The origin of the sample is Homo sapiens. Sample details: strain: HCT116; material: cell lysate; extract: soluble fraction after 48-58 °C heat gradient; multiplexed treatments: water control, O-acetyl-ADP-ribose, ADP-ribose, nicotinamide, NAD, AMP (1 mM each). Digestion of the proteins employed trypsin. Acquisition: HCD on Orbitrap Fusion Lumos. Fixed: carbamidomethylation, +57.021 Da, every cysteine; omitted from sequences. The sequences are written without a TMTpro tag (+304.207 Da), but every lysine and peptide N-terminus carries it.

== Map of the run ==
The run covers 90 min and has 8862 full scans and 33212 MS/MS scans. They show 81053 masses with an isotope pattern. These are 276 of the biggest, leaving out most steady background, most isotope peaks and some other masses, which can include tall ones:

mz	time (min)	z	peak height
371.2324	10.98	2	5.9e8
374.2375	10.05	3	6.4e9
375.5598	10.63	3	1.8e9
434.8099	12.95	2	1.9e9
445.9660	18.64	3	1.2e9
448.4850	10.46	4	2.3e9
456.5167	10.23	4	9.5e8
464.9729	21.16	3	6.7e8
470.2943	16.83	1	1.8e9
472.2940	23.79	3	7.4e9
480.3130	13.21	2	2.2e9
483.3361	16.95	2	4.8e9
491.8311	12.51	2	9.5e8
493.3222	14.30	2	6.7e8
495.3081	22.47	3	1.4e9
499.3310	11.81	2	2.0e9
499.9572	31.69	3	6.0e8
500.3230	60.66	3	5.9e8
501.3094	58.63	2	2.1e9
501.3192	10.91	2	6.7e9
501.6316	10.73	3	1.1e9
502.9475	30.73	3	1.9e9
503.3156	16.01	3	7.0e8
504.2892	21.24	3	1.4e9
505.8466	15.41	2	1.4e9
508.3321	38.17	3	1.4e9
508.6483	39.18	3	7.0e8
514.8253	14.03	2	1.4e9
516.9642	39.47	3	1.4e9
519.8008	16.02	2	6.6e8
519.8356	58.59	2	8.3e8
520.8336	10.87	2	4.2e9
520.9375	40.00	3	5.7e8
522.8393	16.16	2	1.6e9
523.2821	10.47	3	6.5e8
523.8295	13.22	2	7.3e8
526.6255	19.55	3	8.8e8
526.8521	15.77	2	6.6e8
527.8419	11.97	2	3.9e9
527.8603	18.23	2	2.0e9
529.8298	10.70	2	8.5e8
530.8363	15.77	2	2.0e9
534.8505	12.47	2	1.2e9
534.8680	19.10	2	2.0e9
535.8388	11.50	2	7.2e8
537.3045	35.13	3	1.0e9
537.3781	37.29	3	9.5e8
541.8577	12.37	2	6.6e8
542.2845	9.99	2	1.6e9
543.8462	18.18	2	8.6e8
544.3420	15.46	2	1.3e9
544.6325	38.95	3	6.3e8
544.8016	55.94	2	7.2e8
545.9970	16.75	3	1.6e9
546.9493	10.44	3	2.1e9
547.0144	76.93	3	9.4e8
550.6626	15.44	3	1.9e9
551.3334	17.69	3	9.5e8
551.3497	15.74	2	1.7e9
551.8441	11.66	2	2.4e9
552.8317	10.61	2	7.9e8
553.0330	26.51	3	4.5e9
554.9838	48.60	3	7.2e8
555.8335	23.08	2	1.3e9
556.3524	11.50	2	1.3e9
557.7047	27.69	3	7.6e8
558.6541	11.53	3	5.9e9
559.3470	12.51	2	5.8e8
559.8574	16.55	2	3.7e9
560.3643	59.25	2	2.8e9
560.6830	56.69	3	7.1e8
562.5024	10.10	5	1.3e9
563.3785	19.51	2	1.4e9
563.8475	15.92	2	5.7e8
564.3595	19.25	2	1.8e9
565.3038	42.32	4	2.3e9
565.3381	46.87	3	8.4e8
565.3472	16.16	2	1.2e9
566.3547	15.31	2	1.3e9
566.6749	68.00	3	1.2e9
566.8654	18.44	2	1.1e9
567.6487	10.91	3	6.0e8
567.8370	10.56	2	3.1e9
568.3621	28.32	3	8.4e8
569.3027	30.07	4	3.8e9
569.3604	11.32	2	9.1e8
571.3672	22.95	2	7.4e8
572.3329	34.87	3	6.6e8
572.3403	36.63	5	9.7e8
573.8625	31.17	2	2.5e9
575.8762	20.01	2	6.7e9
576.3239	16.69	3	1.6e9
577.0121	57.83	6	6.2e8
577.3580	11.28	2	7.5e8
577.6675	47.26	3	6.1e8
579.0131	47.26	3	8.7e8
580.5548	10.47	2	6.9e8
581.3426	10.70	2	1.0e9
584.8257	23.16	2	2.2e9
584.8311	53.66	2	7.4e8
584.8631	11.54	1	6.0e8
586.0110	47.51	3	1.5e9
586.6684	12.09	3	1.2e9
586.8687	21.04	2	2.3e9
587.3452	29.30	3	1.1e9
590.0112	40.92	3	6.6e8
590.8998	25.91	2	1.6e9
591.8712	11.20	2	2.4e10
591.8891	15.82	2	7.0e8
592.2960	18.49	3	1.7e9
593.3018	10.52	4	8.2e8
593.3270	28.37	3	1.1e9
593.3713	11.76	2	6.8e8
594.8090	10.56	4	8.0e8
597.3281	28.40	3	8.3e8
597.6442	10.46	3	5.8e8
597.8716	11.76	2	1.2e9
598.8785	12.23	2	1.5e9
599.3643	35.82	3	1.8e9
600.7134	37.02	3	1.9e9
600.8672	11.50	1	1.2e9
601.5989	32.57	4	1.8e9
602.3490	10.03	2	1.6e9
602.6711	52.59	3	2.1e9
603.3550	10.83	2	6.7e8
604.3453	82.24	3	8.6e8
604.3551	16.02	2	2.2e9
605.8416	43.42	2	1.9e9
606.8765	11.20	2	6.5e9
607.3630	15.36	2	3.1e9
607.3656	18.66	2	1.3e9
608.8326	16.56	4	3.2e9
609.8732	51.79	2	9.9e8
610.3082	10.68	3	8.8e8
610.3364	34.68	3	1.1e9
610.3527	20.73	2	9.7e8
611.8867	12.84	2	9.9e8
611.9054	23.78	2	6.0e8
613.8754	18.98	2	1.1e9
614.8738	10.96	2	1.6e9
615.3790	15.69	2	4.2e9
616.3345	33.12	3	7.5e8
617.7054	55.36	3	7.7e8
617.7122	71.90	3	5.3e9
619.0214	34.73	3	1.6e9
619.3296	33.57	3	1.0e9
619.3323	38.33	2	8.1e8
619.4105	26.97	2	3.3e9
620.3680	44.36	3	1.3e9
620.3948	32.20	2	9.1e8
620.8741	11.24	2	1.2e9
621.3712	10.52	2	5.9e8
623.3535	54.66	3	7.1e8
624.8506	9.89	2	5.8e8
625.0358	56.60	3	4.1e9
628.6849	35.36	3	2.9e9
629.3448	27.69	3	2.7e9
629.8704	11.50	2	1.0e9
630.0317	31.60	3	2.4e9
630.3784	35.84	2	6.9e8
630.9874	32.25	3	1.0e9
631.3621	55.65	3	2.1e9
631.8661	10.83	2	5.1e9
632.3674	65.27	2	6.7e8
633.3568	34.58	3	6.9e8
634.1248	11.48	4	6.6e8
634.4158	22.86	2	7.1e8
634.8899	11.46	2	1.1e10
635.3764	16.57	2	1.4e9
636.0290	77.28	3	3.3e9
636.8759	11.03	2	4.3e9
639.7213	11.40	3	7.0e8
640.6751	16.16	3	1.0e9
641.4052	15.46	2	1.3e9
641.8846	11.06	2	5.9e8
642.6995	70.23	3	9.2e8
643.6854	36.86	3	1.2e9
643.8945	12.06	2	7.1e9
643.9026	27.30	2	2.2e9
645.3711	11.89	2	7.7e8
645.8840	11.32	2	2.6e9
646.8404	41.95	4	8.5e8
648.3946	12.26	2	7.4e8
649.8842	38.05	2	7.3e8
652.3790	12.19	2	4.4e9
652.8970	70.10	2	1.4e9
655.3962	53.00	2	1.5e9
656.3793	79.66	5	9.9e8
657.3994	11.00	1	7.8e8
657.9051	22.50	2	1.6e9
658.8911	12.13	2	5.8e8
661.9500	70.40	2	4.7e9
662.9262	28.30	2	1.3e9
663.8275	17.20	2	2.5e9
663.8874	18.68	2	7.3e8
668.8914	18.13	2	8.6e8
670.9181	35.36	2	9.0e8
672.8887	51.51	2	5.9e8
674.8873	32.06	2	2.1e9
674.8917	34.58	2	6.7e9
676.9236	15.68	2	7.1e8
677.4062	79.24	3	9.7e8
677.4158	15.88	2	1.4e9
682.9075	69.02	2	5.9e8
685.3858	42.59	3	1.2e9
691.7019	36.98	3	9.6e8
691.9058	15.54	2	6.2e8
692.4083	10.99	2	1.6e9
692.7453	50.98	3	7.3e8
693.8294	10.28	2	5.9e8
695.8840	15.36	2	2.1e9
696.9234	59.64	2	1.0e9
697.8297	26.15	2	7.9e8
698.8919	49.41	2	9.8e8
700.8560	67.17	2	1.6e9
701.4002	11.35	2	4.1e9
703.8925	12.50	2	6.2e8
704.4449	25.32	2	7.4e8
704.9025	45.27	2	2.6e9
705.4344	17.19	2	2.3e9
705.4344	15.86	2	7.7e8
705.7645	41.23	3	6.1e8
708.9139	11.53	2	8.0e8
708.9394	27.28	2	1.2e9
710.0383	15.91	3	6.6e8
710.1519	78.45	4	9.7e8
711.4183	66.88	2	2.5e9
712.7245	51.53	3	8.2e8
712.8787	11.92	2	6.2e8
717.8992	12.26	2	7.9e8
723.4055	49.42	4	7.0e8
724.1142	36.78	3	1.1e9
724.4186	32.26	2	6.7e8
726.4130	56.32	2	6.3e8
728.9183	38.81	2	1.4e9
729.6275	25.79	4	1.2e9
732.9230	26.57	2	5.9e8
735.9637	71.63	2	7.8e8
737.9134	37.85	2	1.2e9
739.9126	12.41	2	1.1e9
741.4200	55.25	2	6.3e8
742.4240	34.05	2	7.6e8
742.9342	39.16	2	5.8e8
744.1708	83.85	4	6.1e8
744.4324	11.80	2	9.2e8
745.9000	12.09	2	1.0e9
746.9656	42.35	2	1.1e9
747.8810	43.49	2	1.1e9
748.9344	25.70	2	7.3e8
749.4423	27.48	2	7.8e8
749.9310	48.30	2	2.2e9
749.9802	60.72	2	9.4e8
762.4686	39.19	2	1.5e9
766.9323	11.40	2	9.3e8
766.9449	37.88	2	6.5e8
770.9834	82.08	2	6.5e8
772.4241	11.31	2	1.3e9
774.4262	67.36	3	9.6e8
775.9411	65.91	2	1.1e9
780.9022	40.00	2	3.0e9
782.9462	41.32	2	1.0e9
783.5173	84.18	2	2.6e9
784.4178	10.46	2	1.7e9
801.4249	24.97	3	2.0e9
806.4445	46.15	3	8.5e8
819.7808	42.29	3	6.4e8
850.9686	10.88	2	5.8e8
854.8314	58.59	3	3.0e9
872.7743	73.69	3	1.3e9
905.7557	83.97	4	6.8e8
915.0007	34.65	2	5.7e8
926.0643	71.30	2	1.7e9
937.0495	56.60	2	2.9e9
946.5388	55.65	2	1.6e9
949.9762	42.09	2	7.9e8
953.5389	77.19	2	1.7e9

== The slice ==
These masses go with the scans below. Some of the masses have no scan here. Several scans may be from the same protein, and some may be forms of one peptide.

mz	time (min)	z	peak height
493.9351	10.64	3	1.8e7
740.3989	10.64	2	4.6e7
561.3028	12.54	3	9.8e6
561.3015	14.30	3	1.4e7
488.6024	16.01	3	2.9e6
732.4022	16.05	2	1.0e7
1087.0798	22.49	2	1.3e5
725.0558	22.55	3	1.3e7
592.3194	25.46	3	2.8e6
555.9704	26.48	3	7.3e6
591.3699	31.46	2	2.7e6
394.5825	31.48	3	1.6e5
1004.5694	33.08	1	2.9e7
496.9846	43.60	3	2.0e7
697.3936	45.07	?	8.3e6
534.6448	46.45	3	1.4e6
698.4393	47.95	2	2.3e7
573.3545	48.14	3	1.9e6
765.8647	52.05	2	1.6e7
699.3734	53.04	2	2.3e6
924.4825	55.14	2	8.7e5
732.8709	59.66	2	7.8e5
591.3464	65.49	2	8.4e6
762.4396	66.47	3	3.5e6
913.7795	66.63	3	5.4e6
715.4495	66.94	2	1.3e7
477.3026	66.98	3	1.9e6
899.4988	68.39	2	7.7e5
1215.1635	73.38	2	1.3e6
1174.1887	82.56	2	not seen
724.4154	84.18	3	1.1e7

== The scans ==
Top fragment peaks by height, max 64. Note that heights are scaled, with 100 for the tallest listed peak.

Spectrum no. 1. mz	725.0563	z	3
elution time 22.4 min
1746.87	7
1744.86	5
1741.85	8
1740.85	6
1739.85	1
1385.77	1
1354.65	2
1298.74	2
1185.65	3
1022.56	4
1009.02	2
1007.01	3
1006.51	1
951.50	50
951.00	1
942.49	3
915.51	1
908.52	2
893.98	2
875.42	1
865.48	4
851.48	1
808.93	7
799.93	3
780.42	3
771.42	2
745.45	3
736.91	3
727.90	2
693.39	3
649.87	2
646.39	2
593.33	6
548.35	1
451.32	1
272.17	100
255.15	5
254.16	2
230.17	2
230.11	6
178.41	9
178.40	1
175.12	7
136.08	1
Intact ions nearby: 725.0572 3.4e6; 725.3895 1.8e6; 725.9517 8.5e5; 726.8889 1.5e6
Likeliest peptide: SRPPASVGELSSSGLGDPR
Estimated probability: 99%
Competing matches: none in contention
Protein: Zinc finger CCCH domain-containing protein 4 (ZC3H4, Q9UPT8)
Identified fragments:
175.12 y1
272.17 y2
875.42 y9
548.35 b2
1185.65 b9
593.33 b9²⁺
1298.74 b10
649.87 b10²⁺
1385.77 b11
693.39 b11²⁺
736.91 b12²⁺
780.42 b13²⁺
808.93 b14²⁺
865.48 b15²⁺
893.98 b16²⁺
951.50 b17²⁺
254.16 y2-H2O
255.15 y2-NH3
727.90 b12-H2O²⁺
771.42 b13-H2O²⁺
799.93 b14-H2O²⁺
942.49 b17-H2O²⁺

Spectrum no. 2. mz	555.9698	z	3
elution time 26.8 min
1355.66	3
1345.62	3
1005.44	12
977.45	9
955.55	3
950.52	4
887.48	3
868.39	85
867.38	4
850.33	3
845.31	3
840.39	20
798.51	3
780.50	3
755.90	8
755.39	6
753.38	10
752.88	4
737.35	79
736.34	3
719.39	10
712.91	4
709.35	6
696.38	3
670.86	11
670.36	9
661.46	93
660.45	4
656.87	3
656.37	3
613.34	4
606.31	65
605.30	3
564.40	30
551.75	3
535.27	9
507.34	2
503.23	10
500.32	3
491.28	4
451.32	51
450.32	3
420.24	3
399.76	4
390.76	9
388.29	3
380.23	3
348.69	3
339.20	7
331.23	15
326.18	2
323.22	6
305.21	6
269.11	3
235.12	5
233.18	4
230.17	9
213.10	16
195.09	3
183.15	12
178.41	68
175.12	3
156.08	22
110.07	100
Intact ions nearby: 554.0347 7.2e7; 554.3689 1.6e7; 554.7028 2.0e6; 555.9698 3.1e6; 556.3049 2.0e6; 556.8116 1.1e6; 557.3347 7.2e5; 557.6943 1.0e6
Likeliest peptide: GEDMMHPLK
Estimated probability: 99%
Competing matches: none in contention
Protein: DnaJ homolog subfamily A member 2 (DNAJA2, O60884)
Identified fragments:
451.32 y1
564.40 y2
661.46 y3
331.23 y3²⁺
798.51 y4
399.76 y4²⁺
491.28 b2
606.31 b3
737.35 b4
868.39 b5
1005.44 b6
503.23 b6²⁺
551.75 b7²⁺
780.50 y4-H2O
709.35 a4
840.39 a5
977.45 a6
235.12 internal-HP
269.11 internal-MH
110.07 imm(H)
305.21 cleaved tag

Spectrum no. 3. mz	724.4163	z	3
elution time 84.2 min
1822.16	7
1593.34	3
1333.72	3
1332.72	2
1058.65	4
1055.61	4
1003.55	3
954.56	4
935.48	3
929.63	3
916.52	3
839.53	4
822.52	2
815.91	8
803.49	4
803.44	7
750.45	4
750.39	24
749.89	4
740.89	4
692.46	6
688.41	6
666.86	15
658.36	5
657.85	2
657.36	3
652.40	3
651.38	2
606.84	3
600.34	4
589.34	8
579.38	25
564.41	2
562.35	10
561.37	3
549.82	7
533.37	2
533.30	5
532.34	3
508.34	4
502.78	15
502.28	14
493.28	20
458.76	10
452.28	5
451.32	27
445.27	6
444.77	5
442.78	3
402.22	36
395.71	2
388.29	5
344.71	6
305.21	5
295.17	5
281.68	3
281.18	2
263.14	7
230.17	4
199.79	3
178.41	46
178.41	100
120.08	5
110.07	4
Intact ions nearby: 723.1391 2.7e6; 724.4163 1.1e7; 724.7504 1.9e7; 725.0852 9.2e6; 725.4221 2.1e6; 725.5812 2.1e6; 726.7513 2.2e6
Likeliest peptide: FHVDISLTDFIQK
Estimated probability: 99%
Competing matches: none in contention
Protein: Lysine--tRNA ligase (KARS1, Q15046)
Identified fragments:
451.32 y1
579.38 y2
692.46 y3
839.53 y4
954.56 y5
1055.61 y6
452.28 b1
589.34 b2
295.17 b2²⁺
688.41 b3
344.71 b3²⁺
803.44 b4
402.22 b4²⁺
916.52 b5
458.76 b5²⁺
1003.55 b6
502.28 b6²⁺
1332.72 b9
666.86 b9²⁺
561.37 y2-H2O
562.35 y2-NH3
281.68 y2-NH3²⁺
493.28 b6-H2O²⁺
549.82 b7-H2O²⁺
600.34 b8-H2O²⁺
657.85 b9-H2O²⁺
110.07 imm(H)
120.08 imm(F)
305.21 cleaved tag
502.78 b6²⁺+i
1333.72 b9+i

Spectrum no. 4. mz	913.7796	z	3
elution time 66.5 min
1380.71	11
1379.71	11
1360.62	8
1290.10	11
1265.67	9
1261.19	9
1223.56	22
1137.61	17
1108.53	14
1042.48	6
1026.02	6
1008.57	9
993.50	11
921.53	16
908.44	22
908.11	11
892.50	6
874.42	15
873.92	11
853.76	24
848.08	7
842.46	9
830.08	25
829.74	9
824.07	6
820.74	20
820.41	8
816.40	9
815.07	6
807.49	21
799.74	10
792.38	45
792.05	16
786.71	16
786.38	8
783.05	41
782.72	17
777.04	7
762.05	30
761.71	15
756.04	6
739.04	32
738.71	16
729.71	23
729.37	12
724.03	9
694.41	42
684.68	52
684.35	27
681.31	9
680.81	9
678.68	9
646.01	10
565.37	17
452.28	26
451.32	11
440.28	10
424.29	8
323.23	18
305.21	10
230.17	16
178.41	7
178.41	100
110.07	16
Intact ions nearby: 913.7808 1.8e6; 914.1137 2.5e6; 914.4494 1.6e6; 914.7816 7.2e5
Likeliest peptide: no reliable match

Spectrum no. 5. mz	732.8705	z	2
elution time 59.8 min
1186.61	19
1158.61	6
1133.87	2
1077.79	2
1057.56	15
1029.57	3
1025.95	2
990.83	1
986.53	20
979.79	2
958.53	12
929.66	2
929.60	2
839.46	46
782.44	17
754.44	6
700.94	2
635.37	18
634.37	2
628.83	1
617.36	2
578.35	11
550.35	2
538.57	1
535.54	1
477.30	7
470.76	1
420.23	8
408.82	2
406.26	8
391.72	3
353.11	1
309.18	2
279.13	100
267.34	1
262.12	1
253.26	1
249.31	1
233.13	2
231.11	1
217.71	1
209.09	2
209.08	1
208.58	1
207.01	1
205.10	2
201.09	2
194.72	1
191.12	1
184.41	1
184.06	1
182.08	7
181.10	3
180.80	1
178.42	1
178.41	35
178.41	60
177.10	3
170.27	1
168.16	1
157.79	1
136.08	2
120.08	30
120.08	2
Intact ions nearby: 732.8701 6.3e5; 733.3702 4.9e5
Likeliest peptide: TATGFGFAEPY
Estimated probability: 99%
Competing matches: none in contention
Protein: Phosphatidylinositol 3-kinase regulatory subunit beta (PIK3R2, O00459)
Identified fragments:
182.08 y1
279.13 y2
406.26 b1
477.30 b2
578.35 b3
635.37 b4
782.44 b5
839.46 b6
986.53 b7
1057.56 b8
1186.61 b9
617.36 b4-H2O
550.35 a3
754.44 a5
958.53 a7
1029.57 a8
1158.61 a9
177.10 internal-GF-CO
201.09 internal-AE
205.10 internal-GF
262.12 internal-GFG
120.08 imm(F)
136.08 imm(Y)

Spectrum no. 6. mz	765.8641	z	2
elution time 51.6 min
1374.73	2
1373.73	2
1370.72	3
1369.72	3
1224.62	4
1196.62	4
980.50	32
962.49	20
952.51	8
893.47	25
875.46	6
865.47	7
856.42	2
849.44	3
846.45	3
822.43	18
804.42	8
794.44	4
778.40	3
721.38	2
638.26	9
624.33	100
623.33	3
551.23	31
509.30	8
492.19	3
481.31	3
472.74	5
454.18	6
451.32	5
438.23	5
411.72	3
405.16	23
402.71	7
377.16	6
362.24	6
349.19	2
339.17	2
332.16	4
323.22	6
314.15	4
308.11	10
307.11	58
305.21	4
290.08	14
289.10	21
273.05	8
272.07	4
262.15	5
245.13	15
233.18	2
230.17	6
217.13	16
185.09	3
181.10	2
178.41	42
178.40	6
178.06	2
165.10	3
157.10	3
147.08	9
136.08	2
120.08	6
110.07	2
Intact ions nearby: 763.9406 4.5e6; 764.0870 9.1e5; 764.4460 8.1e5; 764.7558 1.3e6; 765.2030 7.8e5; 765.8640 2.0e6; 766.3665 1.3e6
Likeliest peptide: GFDPTASPFCQ
Estimated probability: 99%
Competing matches: none in contention
Protein: Zinc finger CCCH domain-containing protein 4 (ZC3H4, Q9UPT8)
Identified fragments:
147.08 y1
307.11 y2
454.18 y3
551.23 y4
638.26 y5
362.24 b1
509.30 b2
624.33 b3
721.38 b4
822.43 b5
893.47 b6
980.50 b7
1224.62 b9
289.10 y2-H2O
290.08 y2-NH3
804.42 b5-H2O
875.46 b6-H2O
962.49 b7-H2O
481.31 a2
794.44 a5
865.47 a6
952.51 a7
1196.62 a9
157.10 internal-SP-CO
185.09 internal-SP
217.13 internal-PF-CO
245.13 internal-PF
308.11 internal-FC
314.15 internal-SPF-H2O
332.16 internal-SPF
405.16 internal-PFC
492.19 internal-SPFC
120.08 imm(F)
305.21 cleaved tag

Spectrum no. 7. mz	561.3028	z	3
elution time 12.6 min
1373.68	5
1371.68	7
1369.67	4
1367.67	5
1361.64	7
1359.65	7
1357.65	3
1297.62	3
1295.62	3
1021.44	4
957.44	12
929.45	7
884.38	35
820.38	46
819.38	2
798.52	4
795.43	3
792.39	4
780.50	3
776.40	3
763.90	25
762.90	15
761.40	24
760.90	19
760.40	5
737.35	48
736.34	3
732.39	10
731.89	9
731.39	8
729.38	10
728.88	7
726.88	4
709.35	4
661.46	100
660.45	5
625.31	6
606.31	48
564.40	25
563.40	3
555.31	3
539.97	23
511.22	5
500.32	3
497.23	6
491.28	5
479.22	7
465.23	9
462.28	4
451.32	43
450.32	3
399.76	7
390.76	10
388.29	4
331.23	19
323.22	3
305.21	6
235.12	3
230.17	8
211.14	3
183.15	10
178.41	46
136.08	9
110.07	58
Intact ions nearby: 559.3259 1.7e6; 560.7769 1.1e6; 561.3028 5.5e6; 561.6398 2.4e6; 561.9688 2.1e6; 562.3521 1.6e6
Against scan 2, the neutral mass is about 16.00 Da heavier. The peaks in common include that scan's b3, b4, y1, y2, y3, y3²⁺, y4 and y4²⁺. Shifted by that mass, divided by the ion's charge: that scan's b5 to 884.38, b6 to 1021.44, b6²⁺ to 511.22.
Likeliest peptide: GEDMM(ox)HPLK
Estimated probability: 99%
Competing matches: none in contention
Protein: DnaJ homolog subfamily A member 2 (DNAJA2, O60884)
Identified fragments:
451.32 y1
564.40 y2
661.46 y3
331.23 y3²⁺
798.52 y4
399.76 y4²⁺
491.28 b2
606.31 b3
737.35 b4
884.38 b5
1021.44 b6
511.22 b6²⁺
780.50 y4-H2O
820.38 b5-CH4SO
957.44 b6-CH4SO
709.35 a4
539.97 precursor-CH4SO³⁺
183.15 internal-PL-CO
211.14 internal-PL
235.12 internal-HP
110.07 imm(H)
305.21 cleaved tag

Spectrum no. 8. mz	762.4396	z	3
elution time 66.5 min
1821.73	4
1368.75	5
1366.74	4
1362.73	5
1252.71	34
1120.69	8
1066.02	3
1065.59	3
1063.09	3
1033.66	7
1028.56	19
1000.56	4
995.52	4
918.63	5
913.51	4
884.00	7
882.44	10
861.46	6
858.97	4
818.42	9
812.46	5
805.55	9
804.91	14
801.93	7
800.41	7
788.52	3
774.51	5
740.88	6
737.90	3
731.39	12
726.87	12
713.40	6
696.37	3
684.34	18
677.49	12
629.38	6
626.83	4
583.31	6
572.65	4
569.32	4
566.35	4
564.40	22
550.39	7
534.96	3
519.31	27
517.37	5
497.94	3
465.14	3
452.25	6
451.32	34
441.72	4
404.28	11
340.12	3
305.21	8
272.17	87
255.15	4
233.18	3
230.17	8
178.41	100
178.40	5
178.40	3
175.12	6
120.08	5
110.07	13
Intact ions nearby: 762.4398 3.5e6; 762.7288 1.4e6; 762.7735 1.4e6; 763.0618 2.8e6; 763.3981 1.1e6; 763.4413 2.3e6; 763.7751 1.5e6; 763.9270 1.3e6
Likeliest peptide: VDPDSPLHSDLQILK
Estimated probability: 99%
Competing matches: none in contention
Protein: Ubiquitin-conjugating enzyme E2 Q2 (UBE2Q2, Q8WVN8)
Identified fragments:
451.32 y1
564.40 y2
677.49 y3
805.55 y4
918.63 y5
1033.66 y6
1120.69 y7
629.38 y8²⁺
884.00 y13²⁺
404.28 b1
519.31 b2
731.39 b4
818.42 b5
1028.56 b7
583.31 b8²⁺
626.83 b9²⁺
684.34 b10²⁺
740.88 b11²⁺
804.91 b12²⁺
861.46 b13²⁺
788.52 y4-NH3
800.41 b5-H2O
1000.56 a7
340.12 internal-HSD
110.07 imm(H)
305.21 cleaved tag

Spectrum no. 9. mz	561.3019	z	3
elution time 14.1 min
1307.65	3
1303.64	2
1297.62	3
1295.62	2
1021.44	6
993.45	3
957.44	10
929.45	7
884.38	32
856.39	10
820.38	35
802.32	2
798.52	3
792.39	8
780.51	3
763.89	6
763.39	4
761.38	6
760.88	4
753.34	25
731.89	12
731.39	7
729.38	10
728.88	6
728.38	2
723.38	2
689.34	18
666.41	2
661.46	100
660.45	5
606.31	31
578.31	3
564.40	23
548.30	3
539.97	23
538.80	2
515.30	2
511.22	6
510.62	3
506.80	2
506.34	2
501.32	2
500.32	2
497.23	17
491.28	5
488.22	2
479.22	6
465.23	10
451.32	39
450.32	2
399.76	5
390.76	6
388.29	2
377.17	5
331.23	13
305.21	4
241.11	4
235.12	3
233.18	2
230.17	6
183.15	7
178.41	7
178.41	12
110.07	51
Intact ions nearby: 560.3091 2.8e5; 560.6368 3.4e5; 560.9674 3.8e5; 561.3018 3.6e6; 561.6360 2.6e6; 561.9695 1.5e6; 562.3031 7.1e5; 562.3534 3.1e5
Same precursor as scan 7, but 2 min later. A modification may sit on another residue here, which would move the fragments between the two sites. The peaks in common include that scan's b6, b6²⁺, y1, y2, y3, y3²⁺, y4 and y4²⁺.
Likeliest peptide: GEDM(ox)MHPLK
Estimated probability: 99%
Competing matches: none in contention
Protein: DnaJ homolog subfamily A member 2 (DNAJA2, O60884)
Identified fragments:
451.32 y1
564.40 y2
661.46 y3
331.23 y3²⁺
798.52 y4
399.76 y4²⁺
538.80 y6²⁺
491.28 b2
606.31 b3
753.34 b4
884.38 b5
1021.44 b6
511.22 b6²⁺
780.51 y4-H2O
506.80 y6-CH4SO²⁺
1303.64 y8-NH3
689.34 b4-CH4SO
820.38 b5-CH4SO
957.44 b6-CH4SO
578.31 a3
856.39 a5
993.45 a6
539.97 precursor-CH4SO³⁺
235.12 internal-HP
110.07 imm(H)
305.21 cleaved tag

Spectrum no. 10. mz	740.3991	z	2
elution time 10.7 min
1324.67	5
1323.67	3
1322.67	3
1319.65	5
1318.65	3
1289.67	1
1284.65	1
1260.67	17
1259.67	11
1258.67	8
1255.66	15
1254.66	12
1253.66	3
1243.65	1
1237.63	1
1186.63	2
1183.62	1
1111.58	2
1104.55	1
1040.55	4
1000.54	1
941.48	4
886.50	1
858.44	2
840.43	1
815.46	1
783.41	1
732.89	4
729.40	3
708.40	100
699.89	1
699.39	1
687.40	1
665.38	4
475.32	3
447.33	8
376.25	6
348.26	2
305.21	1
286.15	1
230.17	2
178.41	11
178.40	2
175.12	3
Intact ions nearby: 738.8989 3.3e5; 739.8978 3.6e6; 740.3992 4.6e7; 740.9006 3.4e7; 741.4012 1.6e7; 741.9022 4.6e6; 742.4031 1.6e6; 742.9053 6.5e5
Likeliest peptide: AVM(ox)EQANLQR
Estimated probability: 90%
Competing matches: none in contention
Protein: Heat shock 70 kDa protein 4L (HSPA4L, O95757)
Identified fragments:
175.12 y1
729.40 y6
858.44 y7
1104.55 y9
376.25 b1
475.32 b2
286.15 y2-NH3
840.43 y7-H2O
941.48 y8-CH4SO
1040.55 y9-CH4SO
687.40 b4-CH4SO
815.46 b5-CH4SO
886.50 b6-CH4SO
1000.54 b7-CH4SO
348.26 a1
447.33 a2
708.40 precursor-CH4SO²⁺
305.21 cleaved tag

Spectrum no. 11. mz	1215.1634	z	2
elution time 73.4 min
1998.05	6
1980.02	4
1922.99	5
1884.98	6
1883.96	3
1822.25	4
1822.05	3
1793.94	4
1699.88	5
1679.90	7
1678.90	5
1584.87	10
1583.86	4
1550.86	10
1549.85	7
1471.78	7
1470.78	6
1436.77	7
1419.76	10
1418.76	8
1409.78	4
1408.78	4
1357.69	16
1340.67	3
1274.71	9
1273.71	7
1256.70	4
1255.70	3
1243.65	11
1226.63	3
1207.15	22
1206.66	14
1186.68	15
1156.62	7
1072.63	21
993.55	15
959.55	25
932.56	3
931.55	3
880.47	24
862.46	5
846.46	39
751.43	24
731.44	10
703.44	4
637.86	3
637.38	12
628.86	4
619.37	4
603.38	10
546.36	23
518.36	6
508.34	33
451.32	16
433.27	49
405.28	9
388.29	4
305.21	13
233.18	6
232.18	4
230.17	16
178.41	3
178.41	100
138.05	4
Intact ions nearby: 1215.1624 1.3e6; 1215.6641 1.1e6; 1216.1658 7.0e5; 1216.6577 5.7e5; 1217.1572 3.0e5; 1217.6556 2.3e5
Likeliest peptide: QLGQDLLNSYIENEGK
Estimated probability: 99%
Competing matches: none in contention
Protein: Heat shock 70 kDa protein 4L (HSPA4L, O95757)
Identified fragments:
451.32 y1
508.34 y2
637.38 y3
751.43 y4
880.47 y5
993.55 y6
1156.62 y7
1243.65 y8
1357.69 y9
1470.78 y10
1583.86 y11
1883.96 y14
433.27 b1
546.36 b2
603.38 b3
731.44 b4
846.46 b5
959.55 b6
1072.63 b7
1186.68 b8
1273.71 b9
1436.77 b10
1549.85 b11
1678.90 b12
619.37 y3-H2O
862.46 y5-H2O
1226.63 y8-NH3
1340.67 y9-NH3
1980.02 y15-NH3
1255.70 b9-H2O
1418.76 b10-H2O
405.28 a1
518.36 a2
703.44 a4
931.55 a6
1408.78 a10
1206.66 precursor-NH3²⁺
305.21 cleaved tag
932.56 a6+i
1207.15 precursor-NH3²⁺+i
1256.70 b9-H2O+i
1274.71 b9+i
1409.78 a10+i
1419.76 b10-H2O+i
1471.78 y10+i
1550.86 b11+i
1679.90 b12+i
1884.98 y14+i

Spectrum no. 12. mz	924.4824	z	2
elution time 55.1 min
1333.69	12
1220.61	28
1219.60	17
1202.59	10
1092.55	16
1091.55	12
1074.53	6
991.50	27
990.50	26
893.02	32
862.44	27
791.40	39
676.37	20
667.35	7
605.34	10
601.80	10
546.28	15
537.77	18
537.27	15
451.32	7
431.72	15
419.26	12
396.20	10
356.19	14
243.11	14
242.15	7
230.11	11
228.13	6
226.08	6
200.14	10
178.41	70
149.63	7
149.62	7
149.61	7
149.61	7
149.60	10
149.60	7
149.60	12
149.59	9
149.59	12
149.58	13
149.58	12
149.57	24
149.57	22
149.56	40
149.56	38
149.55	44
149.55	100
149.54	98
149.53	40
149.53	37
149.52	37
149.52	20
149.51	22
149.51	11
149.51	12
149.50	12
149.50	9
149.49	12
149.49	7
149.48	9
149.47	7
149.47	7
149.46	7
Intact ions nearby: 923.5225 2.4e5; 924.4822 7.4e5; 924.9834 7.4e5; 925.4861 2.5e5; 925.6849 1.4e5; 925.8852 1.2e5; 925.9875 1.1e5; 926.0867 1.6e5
Likeliest peptide: NWADAQTQIQNIAA
Estimated probability: 90%
Competing matches: none in contention
Protein: Protein transport protein Sec23A (SEC23A, Q15436)
Identified fragments:
419.26 b1
605.34 b2
676.37 b3
791.40 b4
862.44 b5
990.50 b6
1091.55 b7
1219.60 b8
991.50 b6+i
1092.55 b7+i

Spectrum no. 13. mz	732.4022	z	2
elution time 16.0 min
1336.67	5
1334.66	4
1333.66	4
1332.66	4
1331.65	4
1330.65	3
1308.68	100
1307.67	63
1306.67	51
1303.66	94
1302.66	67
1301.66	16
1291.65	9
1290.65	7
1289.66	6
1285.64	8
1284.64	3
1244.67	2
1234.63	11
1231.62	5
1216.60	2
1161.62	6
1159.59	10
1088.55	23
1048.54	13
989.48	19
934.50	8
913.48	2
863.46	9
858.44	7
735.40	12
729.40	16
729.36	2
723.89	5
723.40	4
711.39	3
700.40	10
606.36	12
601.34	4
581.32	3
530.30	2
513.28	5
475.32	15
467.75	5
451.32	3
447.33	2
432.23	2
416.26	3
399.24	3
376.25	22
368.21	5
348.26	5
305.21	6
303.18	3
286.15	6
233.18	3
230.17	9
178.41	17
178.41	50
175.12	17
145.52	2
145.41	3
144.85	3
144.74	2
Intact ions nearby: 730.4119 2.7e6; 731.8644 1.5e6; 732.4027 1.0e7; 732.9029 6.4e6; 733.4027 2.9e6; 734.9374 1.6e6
Relative to scan 10, this peptide measures about 15.99 Da lighter. The peaks in common include that scan's b1, b2, y1, y6 and y7. Shifted by that mass: scan 10's y9 to 1088.55.
Likeliest peptide: AVMEQANLQR
Estimated probability: 99%
Competing matches: none in contention
Protein: Heat shock 70 kDa protein 4L (HSPA4L, O95757)
Identified fragments:
175.12 y1
303.18 y2
416.26 y3
530.30 y4
601.34 y5
729.40 y6
858.44 y7
989.48 y8
1088.55 y9
376.25 b1
475.32 b2
606.36 b3
735.40 b4
863.46 b5
934.50 b6
1048.54 b7
1161.62 b8
286.15 y2-NH3
399.24 y3-NH3
513.28 y4-NH3
348.26 a1
447.33 a2
723.40 precursor-H2O²⁺
723.89 precursor-NH3²⁺
305.21 cleaved tag

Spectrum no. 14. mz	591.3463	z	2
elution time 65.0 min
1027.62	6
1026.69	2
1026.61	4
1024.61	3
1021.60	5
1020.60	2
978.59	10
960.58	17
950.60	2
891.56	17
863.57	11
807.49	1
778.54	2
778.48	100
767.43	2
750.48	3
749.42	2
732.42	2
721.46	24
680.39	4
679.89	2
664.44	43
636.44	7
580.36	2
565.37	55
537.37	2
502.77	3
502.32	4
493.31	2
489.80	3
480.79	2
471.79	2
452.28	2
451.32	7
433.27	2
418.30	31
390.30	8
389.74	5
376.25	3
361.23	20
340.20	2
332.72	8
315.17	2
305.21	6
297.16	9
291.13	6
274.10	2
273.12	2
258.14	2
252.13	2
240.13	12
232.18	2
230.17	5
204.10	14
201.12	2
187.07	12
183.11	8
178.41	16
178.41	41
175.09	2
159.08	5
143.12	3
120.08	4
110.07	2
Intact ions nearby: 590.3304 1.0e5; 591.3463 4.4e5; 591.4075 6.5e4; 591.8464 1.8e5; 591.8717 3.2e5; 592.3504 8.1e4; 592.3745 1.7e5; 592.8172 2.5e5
Likeliest peptide: IFVGGLSAN
Estimated probability: 99%
Competing matches: none in contention
Protein: RNA-binding protein Musashi homolog 2 (MSI2, Q96DH6)
Identified fragments:
204.10 y2
291.13 y3
418.30 b1
565.37 b2
664.44 b3
721.46 b4
778.48 b5
891.56 b6
978.59 b7
187.07 y2-NH3
273.12 y3-H2O
274.10 y3-NH3
960.58 b7-H2O
390.30 a1
537.37 a2
636.44 a3
750.48 a5
863.57 a6
950.60 a7
159.08 internal-SA
183.11 internal-LS-H2O
201.12 internal-LS
240.13 internal-GLS-H2O
258.14 internal-GLS
315.17 internal-GGLS
120.08 imm(F)
305.21 cleaved tag

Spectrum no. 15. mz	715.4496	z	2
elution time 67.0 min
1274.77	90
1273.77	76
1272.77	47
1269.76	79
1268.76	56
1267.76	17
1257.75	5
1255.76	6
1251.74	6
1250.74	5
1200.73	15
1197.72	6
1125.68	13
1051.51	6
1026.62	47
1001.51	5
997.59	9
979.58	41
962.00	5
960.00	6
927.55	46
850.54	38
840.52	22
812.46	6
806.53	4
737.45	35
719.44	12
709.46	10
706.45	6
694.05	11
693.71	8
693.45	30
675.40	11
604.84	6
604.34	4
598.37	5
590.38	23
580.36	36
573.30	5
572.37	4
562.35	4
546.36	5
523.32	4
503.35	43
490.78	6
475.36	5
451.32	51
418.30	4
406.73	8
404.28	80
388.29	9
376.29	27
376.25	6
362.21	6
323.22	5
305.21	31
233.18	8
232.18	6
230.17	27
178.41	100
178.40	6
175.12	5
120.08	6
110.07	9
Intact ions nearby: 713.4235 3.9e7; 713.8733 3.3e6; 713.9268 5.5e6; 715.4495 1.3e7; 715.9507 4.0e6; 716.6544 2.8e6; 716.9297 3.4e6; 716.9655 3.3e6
Likeliest peptide: VVSFLEK
Estimated probability: 99%
Competing matches: none in contention
Protein: FIGNL1-interacting regulator of recombination and mitosis (FIRRM, Q9NSG2)
Identified fragments:
451.32 y1
580.36 y2
693.45 y3
840.52 y4
927.55 y5
1026.62 y6
404.28 b1
503.35 b2
590.38 b3
737.45 b4
850.54 b5
979.58 b6
562.35 y2-H2O
572.37 b3-H2O
719.44 b4-H2O
376.29 a1
475.36 a2
709.46 a4
706.45 precursor-H2O²⁺
120.08 imm(F)
305.21 cleaved tag

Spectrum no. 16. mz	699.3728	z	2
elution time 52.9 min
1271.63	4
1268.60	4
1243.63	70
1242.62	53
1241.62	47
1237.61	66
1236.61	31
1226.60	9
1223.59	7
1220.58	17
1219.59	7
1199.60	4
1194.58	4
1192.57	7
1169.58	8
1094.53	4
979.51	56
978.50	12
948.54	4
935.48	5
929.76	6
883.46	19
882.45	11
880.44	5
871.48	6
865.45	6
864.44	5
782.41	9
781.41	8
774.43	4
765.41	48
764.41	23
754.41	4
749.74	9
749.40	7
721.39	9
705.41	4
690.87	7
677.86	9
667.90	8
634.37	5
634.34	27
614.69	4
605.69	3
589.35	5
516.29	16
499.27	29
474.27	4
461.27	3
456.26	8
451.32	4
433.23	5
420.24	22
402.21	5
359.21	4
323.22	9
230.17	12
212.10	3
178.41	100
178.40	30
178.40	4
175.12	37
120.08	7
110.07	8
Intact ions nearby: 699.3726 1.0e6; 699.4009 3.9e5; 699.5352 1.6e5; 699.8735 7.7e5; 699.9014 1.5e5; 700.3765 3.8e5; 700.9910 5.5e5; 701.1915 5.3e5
Likeliest peptide: DVDFTPPFR
Estimated probability: 99%
Competing matches: none in contention
Protein: Lysine--tRNA ligase (KARS1, Q15046)
Identified fragments:
175.12 y1
516.29 y4
764.41 y6
978.50 y8
420.24 b1
634.34 b3
781.41 b4
882.45 b5
979.51 b6
402.21 y3-NH3
499.27 y4-NH3
864.44 b5-H2O
120.08 imm(F)

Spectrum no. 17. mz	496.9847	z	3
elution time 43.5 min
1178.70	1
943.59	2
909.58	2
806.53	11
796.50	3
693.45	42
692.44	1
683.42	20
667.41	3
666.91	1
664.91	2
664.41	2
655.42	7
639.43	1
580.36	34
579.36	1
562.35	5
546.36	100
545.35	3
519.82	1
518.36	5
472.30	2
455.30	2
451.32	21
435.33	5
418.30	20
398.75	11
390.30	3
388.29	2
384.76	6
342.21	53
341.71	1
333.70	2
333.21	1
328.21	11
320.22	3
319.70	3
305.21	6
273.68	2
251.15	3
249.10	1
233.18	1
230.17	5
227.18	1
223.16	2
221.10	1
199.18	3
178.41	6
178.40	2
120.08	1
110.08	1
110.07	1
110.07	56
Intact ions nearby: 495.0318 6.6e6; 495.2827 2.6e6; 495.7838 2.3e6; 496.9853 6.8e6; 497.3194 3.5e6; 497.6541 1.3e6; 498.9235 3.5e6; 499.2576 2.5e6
Likeliest peptide: LQHLLEK
Estimated probability: 99%
Competing matches: none in contention
Protein: Lymphoid-specific helicase (HELLS, Q9NRZ9)
Identified fragments:
451.32 y1
580.36 y2
693.45 y3
806.53 y4
943.59 y5
472.30 y5²⁺
418.30 b1
546.36 b2
683.42 b3
342.21 b3²⁺
796.50 b4
398.75 b4²⁺
909.58 b5
455.30 b5²⁺
519.82 b6²⁺
562.35 y2-H2O
333.21 b3-H2O²⁺
333.70 b3-NH3²⁺
390.30 a1
518.36 a2
655.42 a3
199.18 internal-LL-CO
223.16 internal-HL-CO
227.18 internal-LL
251.15 internal-HL
110.07 imm(H)
305.21 cleaved tag

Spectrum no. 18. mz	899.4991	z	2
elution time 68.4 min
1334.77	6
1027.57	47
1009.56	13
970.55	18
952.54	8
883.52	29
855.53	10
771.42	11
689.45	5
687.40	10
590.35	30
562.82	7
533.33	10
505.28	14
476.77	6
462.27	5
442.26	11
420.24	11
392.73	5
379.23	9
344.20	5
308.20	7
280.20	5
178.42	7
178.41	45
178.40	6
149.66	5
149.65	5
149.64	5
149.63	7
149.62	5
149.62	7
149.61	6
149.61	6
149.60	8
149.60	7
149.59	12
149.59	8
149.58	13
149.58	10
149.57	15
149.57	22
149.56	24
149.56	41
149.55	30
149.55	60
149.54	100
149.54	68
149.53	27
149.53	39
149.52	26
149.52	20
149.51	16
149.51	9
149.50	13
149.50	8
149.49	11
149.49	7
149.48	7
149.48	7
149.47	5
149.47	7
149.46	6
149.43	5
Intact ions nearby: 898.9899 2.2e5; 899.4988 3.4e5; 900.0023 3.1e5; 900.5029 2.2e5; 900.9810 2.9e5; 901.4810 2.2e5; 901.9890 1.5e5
Likeliest peptide: no reliable match

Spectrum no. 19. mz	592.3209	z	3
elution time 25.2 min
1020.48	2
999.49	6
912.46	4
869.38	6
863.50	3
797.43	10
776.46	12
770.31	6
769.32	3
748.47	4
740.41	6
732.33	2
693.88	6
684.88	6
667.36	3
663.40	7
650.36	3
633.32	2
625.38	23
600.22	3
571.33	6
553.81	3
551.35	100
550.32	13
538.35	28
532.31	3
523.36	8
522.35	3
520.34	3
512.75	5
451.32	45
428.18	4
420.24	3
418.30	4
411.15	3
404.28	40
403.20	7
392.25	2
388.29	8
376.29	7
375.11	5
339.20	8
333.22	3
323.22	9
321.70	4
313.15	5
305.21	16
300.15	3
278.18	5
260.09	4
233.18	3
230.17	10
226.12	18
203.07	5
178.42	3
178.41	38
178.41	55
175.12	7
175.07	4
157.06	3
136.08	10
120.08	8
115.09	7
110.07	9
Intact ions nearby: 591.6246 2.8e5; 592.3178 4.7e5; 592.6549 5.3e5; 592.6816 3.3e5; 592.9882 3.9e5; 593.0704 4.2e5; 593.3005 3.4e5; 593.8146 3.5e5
Likeliest peptide: VFPQSDGDSSK
Estimated probability: 99%
Competing matches: none in contention
Protein: Heat shock 70 kDa protein 4L (HSPA4L, O95757)
Identified fragments:
451.32 y1
538.35 y2
625.38 y3
740.41 y4
797.43 y5
912.46 y6
999.49 y7
404.28 b1
551.35 b2
776.46 b4
863.50 b5
520.34 y2-H2O
376.29 a1
523.36 a2
748.47 a4
157.06 internal-SS-H2O
175.07 internal-SS
203.07 internal-SD
226.12 internal-PQ
260.09 internal-SDG
313.15 internal-PQS
375.11 internal-SDGD
428.18 internal-PQSD
600.22 internal-PQSDGD
120.08 imm(F)
305.21 cleaved tag

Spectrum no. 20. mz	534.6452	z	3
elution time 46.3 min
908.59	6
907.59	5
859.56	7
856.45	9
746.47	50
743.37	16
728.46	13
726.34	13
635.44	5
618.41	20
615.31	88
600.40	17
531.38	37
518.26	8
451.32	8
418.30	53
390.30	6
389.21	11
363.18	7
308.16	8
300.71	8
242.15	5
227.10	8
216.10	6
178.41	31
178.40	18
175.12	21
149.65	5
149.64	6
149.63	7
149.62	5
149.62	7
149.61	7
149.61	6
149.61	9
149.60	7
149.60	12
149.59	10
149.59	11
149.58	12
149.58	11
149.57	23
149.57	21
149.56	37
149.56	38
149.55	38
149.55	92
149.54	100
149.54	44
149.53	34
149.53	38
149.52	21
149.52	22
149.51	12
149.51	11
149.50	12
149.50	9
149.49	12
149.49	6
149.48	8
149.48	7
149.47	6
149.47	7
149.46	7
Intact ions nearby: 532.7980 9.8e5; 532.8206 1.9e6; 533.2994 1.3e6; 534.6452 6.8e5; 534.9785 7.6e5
Likeliest peptide: LISQIQPEVDR
Estimated probability: 99%
Competing matches: none in contention
Protein: Lymphoid-specific helicase (HELLS, Q9NRZ9)
Identified fragments:
175.12 y1
389.21 y3
518.26 y4
615.31 y5
308.16 y5²⁺
743.37 y6
856.45 y7
418.30 b1
531.38 b2
618.41 b3
746.47 b4
859.56 b5
726.34 y6-NH3
363.18 y6-H2O²⁺
600.40 b3-H2O
728.46 b4-H2O
390.30 a1

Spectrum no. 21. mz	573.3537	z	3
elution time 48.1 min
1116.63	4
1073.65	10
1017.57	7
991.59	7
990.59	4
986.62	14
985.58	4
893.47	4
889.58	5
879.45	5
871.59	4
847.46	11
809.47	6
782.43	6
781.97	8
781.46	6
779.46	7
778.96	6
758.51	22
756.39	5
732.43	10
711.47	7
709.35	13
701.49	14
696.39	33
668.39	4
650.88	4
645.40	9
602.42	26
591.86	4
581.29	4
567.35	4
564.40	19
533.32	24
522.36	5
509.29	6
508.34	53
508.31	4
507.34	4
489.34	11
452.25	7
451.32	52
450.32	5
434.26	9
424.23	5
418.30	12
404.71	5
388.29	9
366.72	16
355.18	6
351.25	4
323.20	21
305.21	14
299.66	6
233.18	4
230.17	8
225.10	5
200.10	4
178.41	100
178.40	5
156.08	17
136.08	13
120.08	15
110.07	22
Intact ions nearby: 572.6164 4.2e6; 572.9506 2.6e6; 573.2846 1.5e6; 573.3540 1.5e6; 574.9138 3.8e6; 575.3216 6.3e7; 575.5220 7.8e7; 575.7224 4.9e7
Likeliest peptide: LALVGIDSHGK
Estimated probability: 99%
Competing matches: none in contention
Protein: Mediator of RNA polymerase II transcription subunit 16 (MED16, Q9Y2X0)
Identified fragments:
451.32 y1
508.34 y2
645.40 y3
323.20 y3²⁺
732.43 y4
366.72 y4²⁺
847.46 y5
424.23 y5²⁺
1017.57 y7
509.29 y7²⁺
1116.63 y8
650.88 y10²⁺
434.26 y10³⁺
418.30 b1
489.34 b2
602.42 b3
701.49 b4
758.51 b5
871.59 b6
986.62 b7
1073.65 b8
567.35 precursor-H2O³⁺
225.10 internal-SH
110.07 imm(H)
305.21 cleaved tag

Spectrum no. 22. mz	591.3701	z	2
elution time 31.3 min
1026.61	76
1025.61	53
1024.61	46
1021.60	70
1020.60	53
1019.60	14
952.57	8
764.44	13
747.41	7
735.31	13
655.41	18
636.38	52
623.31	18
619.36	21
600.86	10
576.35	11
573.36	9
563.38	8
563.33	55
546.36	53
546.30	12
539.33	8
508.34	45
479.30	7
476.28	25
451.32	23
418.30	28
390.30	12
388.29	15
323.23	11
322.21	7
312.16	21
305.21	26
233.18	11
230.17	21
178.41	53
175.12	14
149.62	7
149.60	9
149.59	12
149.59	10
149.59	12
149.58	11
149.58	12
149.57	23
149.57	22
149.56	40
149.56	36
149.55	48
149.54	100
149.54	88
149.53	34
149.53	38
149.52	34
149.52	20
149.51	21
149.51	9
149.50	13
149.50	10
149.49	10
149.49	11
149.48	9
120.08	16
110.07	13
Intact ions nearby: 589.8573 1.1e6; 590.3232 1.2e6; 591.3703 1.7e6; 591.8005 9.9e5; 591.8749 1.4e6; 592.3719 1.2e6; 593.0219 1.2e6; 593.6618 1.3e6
Likeliest peptide: LQPPPLGR
Estimated probability: 90%
Competing matches: none in contention
Protein: ETS domain-containing transcription factor ERF (ERF, P50548)
Identified fragments:
175.12 y1
539.33 y5
636.38 y6
764.44 y7
418.30 b1
546.36 b2
619.36 y6-NH3
747.41 y7-NH3
390.30 a1
305.21 cleaved tag

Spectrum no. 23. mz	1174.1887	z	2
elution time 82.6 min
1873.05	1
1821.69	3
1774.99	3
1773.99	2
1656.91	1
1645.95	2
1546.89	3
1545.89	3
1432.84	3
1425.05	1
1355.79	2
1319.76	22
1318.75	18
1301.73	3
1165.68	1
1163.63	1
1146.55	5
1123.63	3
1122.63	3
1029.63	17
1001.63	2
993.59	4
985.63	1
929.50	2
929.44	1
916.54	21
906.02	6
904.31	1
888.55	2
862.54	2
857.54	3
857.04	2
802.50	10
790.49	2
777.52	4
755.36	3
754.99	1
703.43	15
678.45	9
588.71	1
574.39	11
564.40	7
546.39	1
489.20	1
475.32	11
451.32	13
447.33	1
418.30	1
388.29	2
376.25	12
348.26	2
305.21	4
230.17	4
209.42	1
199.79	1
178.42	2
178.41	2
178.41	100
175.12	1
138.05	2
Likeliest peptide: AVVEVNIPVESEVNLK
Estimated probability: 99%
Competing matches: none in contention
Protein: Lymphoid-specific helicase (HELLS, Q9NRZ9)
Identified fragments:
451.32 y1
564.40 y2
678.45 y3
777.52 y4
993.59 y6
1122.63 y7
1318.75 y9
1545.89 y11
1773.99 y13
1873.05 y14
376.25 b1
475.32 b2
574.39 b3
703.43 b4
802.50 b5
916.54 b6
1029.63 b7
888.55 y5-H2O
1301.73 y9-NH3
348.26 a1
447.33 a2
546.39 a3
1001.63 a7
1165.68 precursor-NH3²⁺
305.21 cleaved tag
1123.63 y7+i
1319.76 y9+i
1546.89 y11+i
1774.99 y13+i

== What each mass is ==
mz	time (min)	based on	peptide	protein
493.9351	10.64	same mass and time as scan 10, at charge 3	AVM(ox)EQANLQR	HSPA4L
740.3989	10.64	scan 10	AVM(ox)EQANLQR	HSPA4L
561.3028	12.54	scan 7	GEDMM(ox)HPLK	DNAJA2
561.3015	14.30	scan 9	GEDM(ox)MHPLK	DNAJA2
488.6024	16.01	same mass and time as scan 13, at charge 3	AVMEQANLQR	HSPA4L
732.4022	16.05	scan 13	AVMEQANLQR	HSPA4L
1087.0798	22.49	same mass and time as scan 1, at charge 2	SRPPASVGELSSSGLGDPR	ZC3H4
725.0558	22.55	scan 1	SRPPASVGELSSSGLGDPR	ZC3H4
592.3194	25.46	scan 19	VFPQSDGDSSK	HSPA4L
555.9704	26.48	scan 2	GEDMMHPLK	DNAJA2
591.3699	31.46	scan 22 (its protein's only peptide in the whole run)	LQPPPLGR	ERF (rests on one peptide)
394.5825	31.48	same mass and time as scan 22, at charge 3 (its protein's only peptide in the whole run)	LQPPPLGR	ERF (rests on one peptide)
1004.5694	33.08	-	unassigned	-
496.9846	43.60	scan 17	LQHLLEK	HELLS
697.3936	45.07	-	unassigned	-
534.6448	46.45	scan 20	LISQIQPEVDR	HELLS
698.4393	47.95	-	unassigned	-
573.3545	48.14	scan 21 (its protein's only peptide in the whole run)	LALVGIDSHGK	MED16 (rests on one peptide)
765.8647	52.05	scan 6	GFDPTASPFCQ	ZC3H4
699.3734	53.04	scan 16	DVDFTPPFR	KARS1
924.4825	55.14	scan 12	NWADAQTQIQNIAA	SEC23A
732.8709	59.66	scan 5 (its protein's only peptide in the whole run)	TATGFGFAEPY	PIK3R2 (rests on one peptide)
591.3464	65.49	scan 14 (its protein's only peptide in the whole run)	IFVGGLSAN	MSI2 (rests on one peptide)
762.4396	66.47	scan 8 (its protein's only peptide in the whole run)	VDPDSPLHSDLQILK	UBE2Q2 (rests on one peptide)
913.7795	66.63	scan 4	unassigned	-
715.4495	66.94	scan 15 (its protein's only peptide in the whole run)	VVSFLEK	FIRRM (rests on one peptide)
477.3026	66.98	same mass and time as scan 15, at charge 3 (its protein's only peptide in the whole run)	VVSFLEK	FIRRM (rests on one peptide)
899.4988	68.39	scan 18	unassigned	-
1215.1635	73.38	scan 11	QLGQDLLNSYIENEGK	HSPA4L
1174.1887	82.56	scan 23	AVVEVNIPVESEVNLK	HELLS
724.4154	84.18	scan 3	FHVDISLTDFIQK	KARS1

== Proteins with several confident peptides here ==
- Scans 1 and 6: 2 peptides of Zinc finger CCCH domain-containing protein 4 (ZC3H4, Q9UPT8). These scans cover residues 830-848 and 1293-1303 of its 1303 residues.
- Scans 3 and 16: 2 peptides of Lysine--tRNA ligase (KARS1, Q15046). These scans cover residues 99-111 and 384-392 of its 597 residues.
- Scans 10, 11, 13 and 19: 3 peptides of Heat shock 70 kDa protein 4L (HSPA4L, O95757). These scans cover residues 323-332, 467-477 and 591-606 of its 839 residues.
- Scans 17, 20 and 23: 3 peptides of Lymphoid-specific helicase (HELLS, Q9NRZ9). These scans cover residues 68-74, 531-541 and 544-559 of its 838 residues.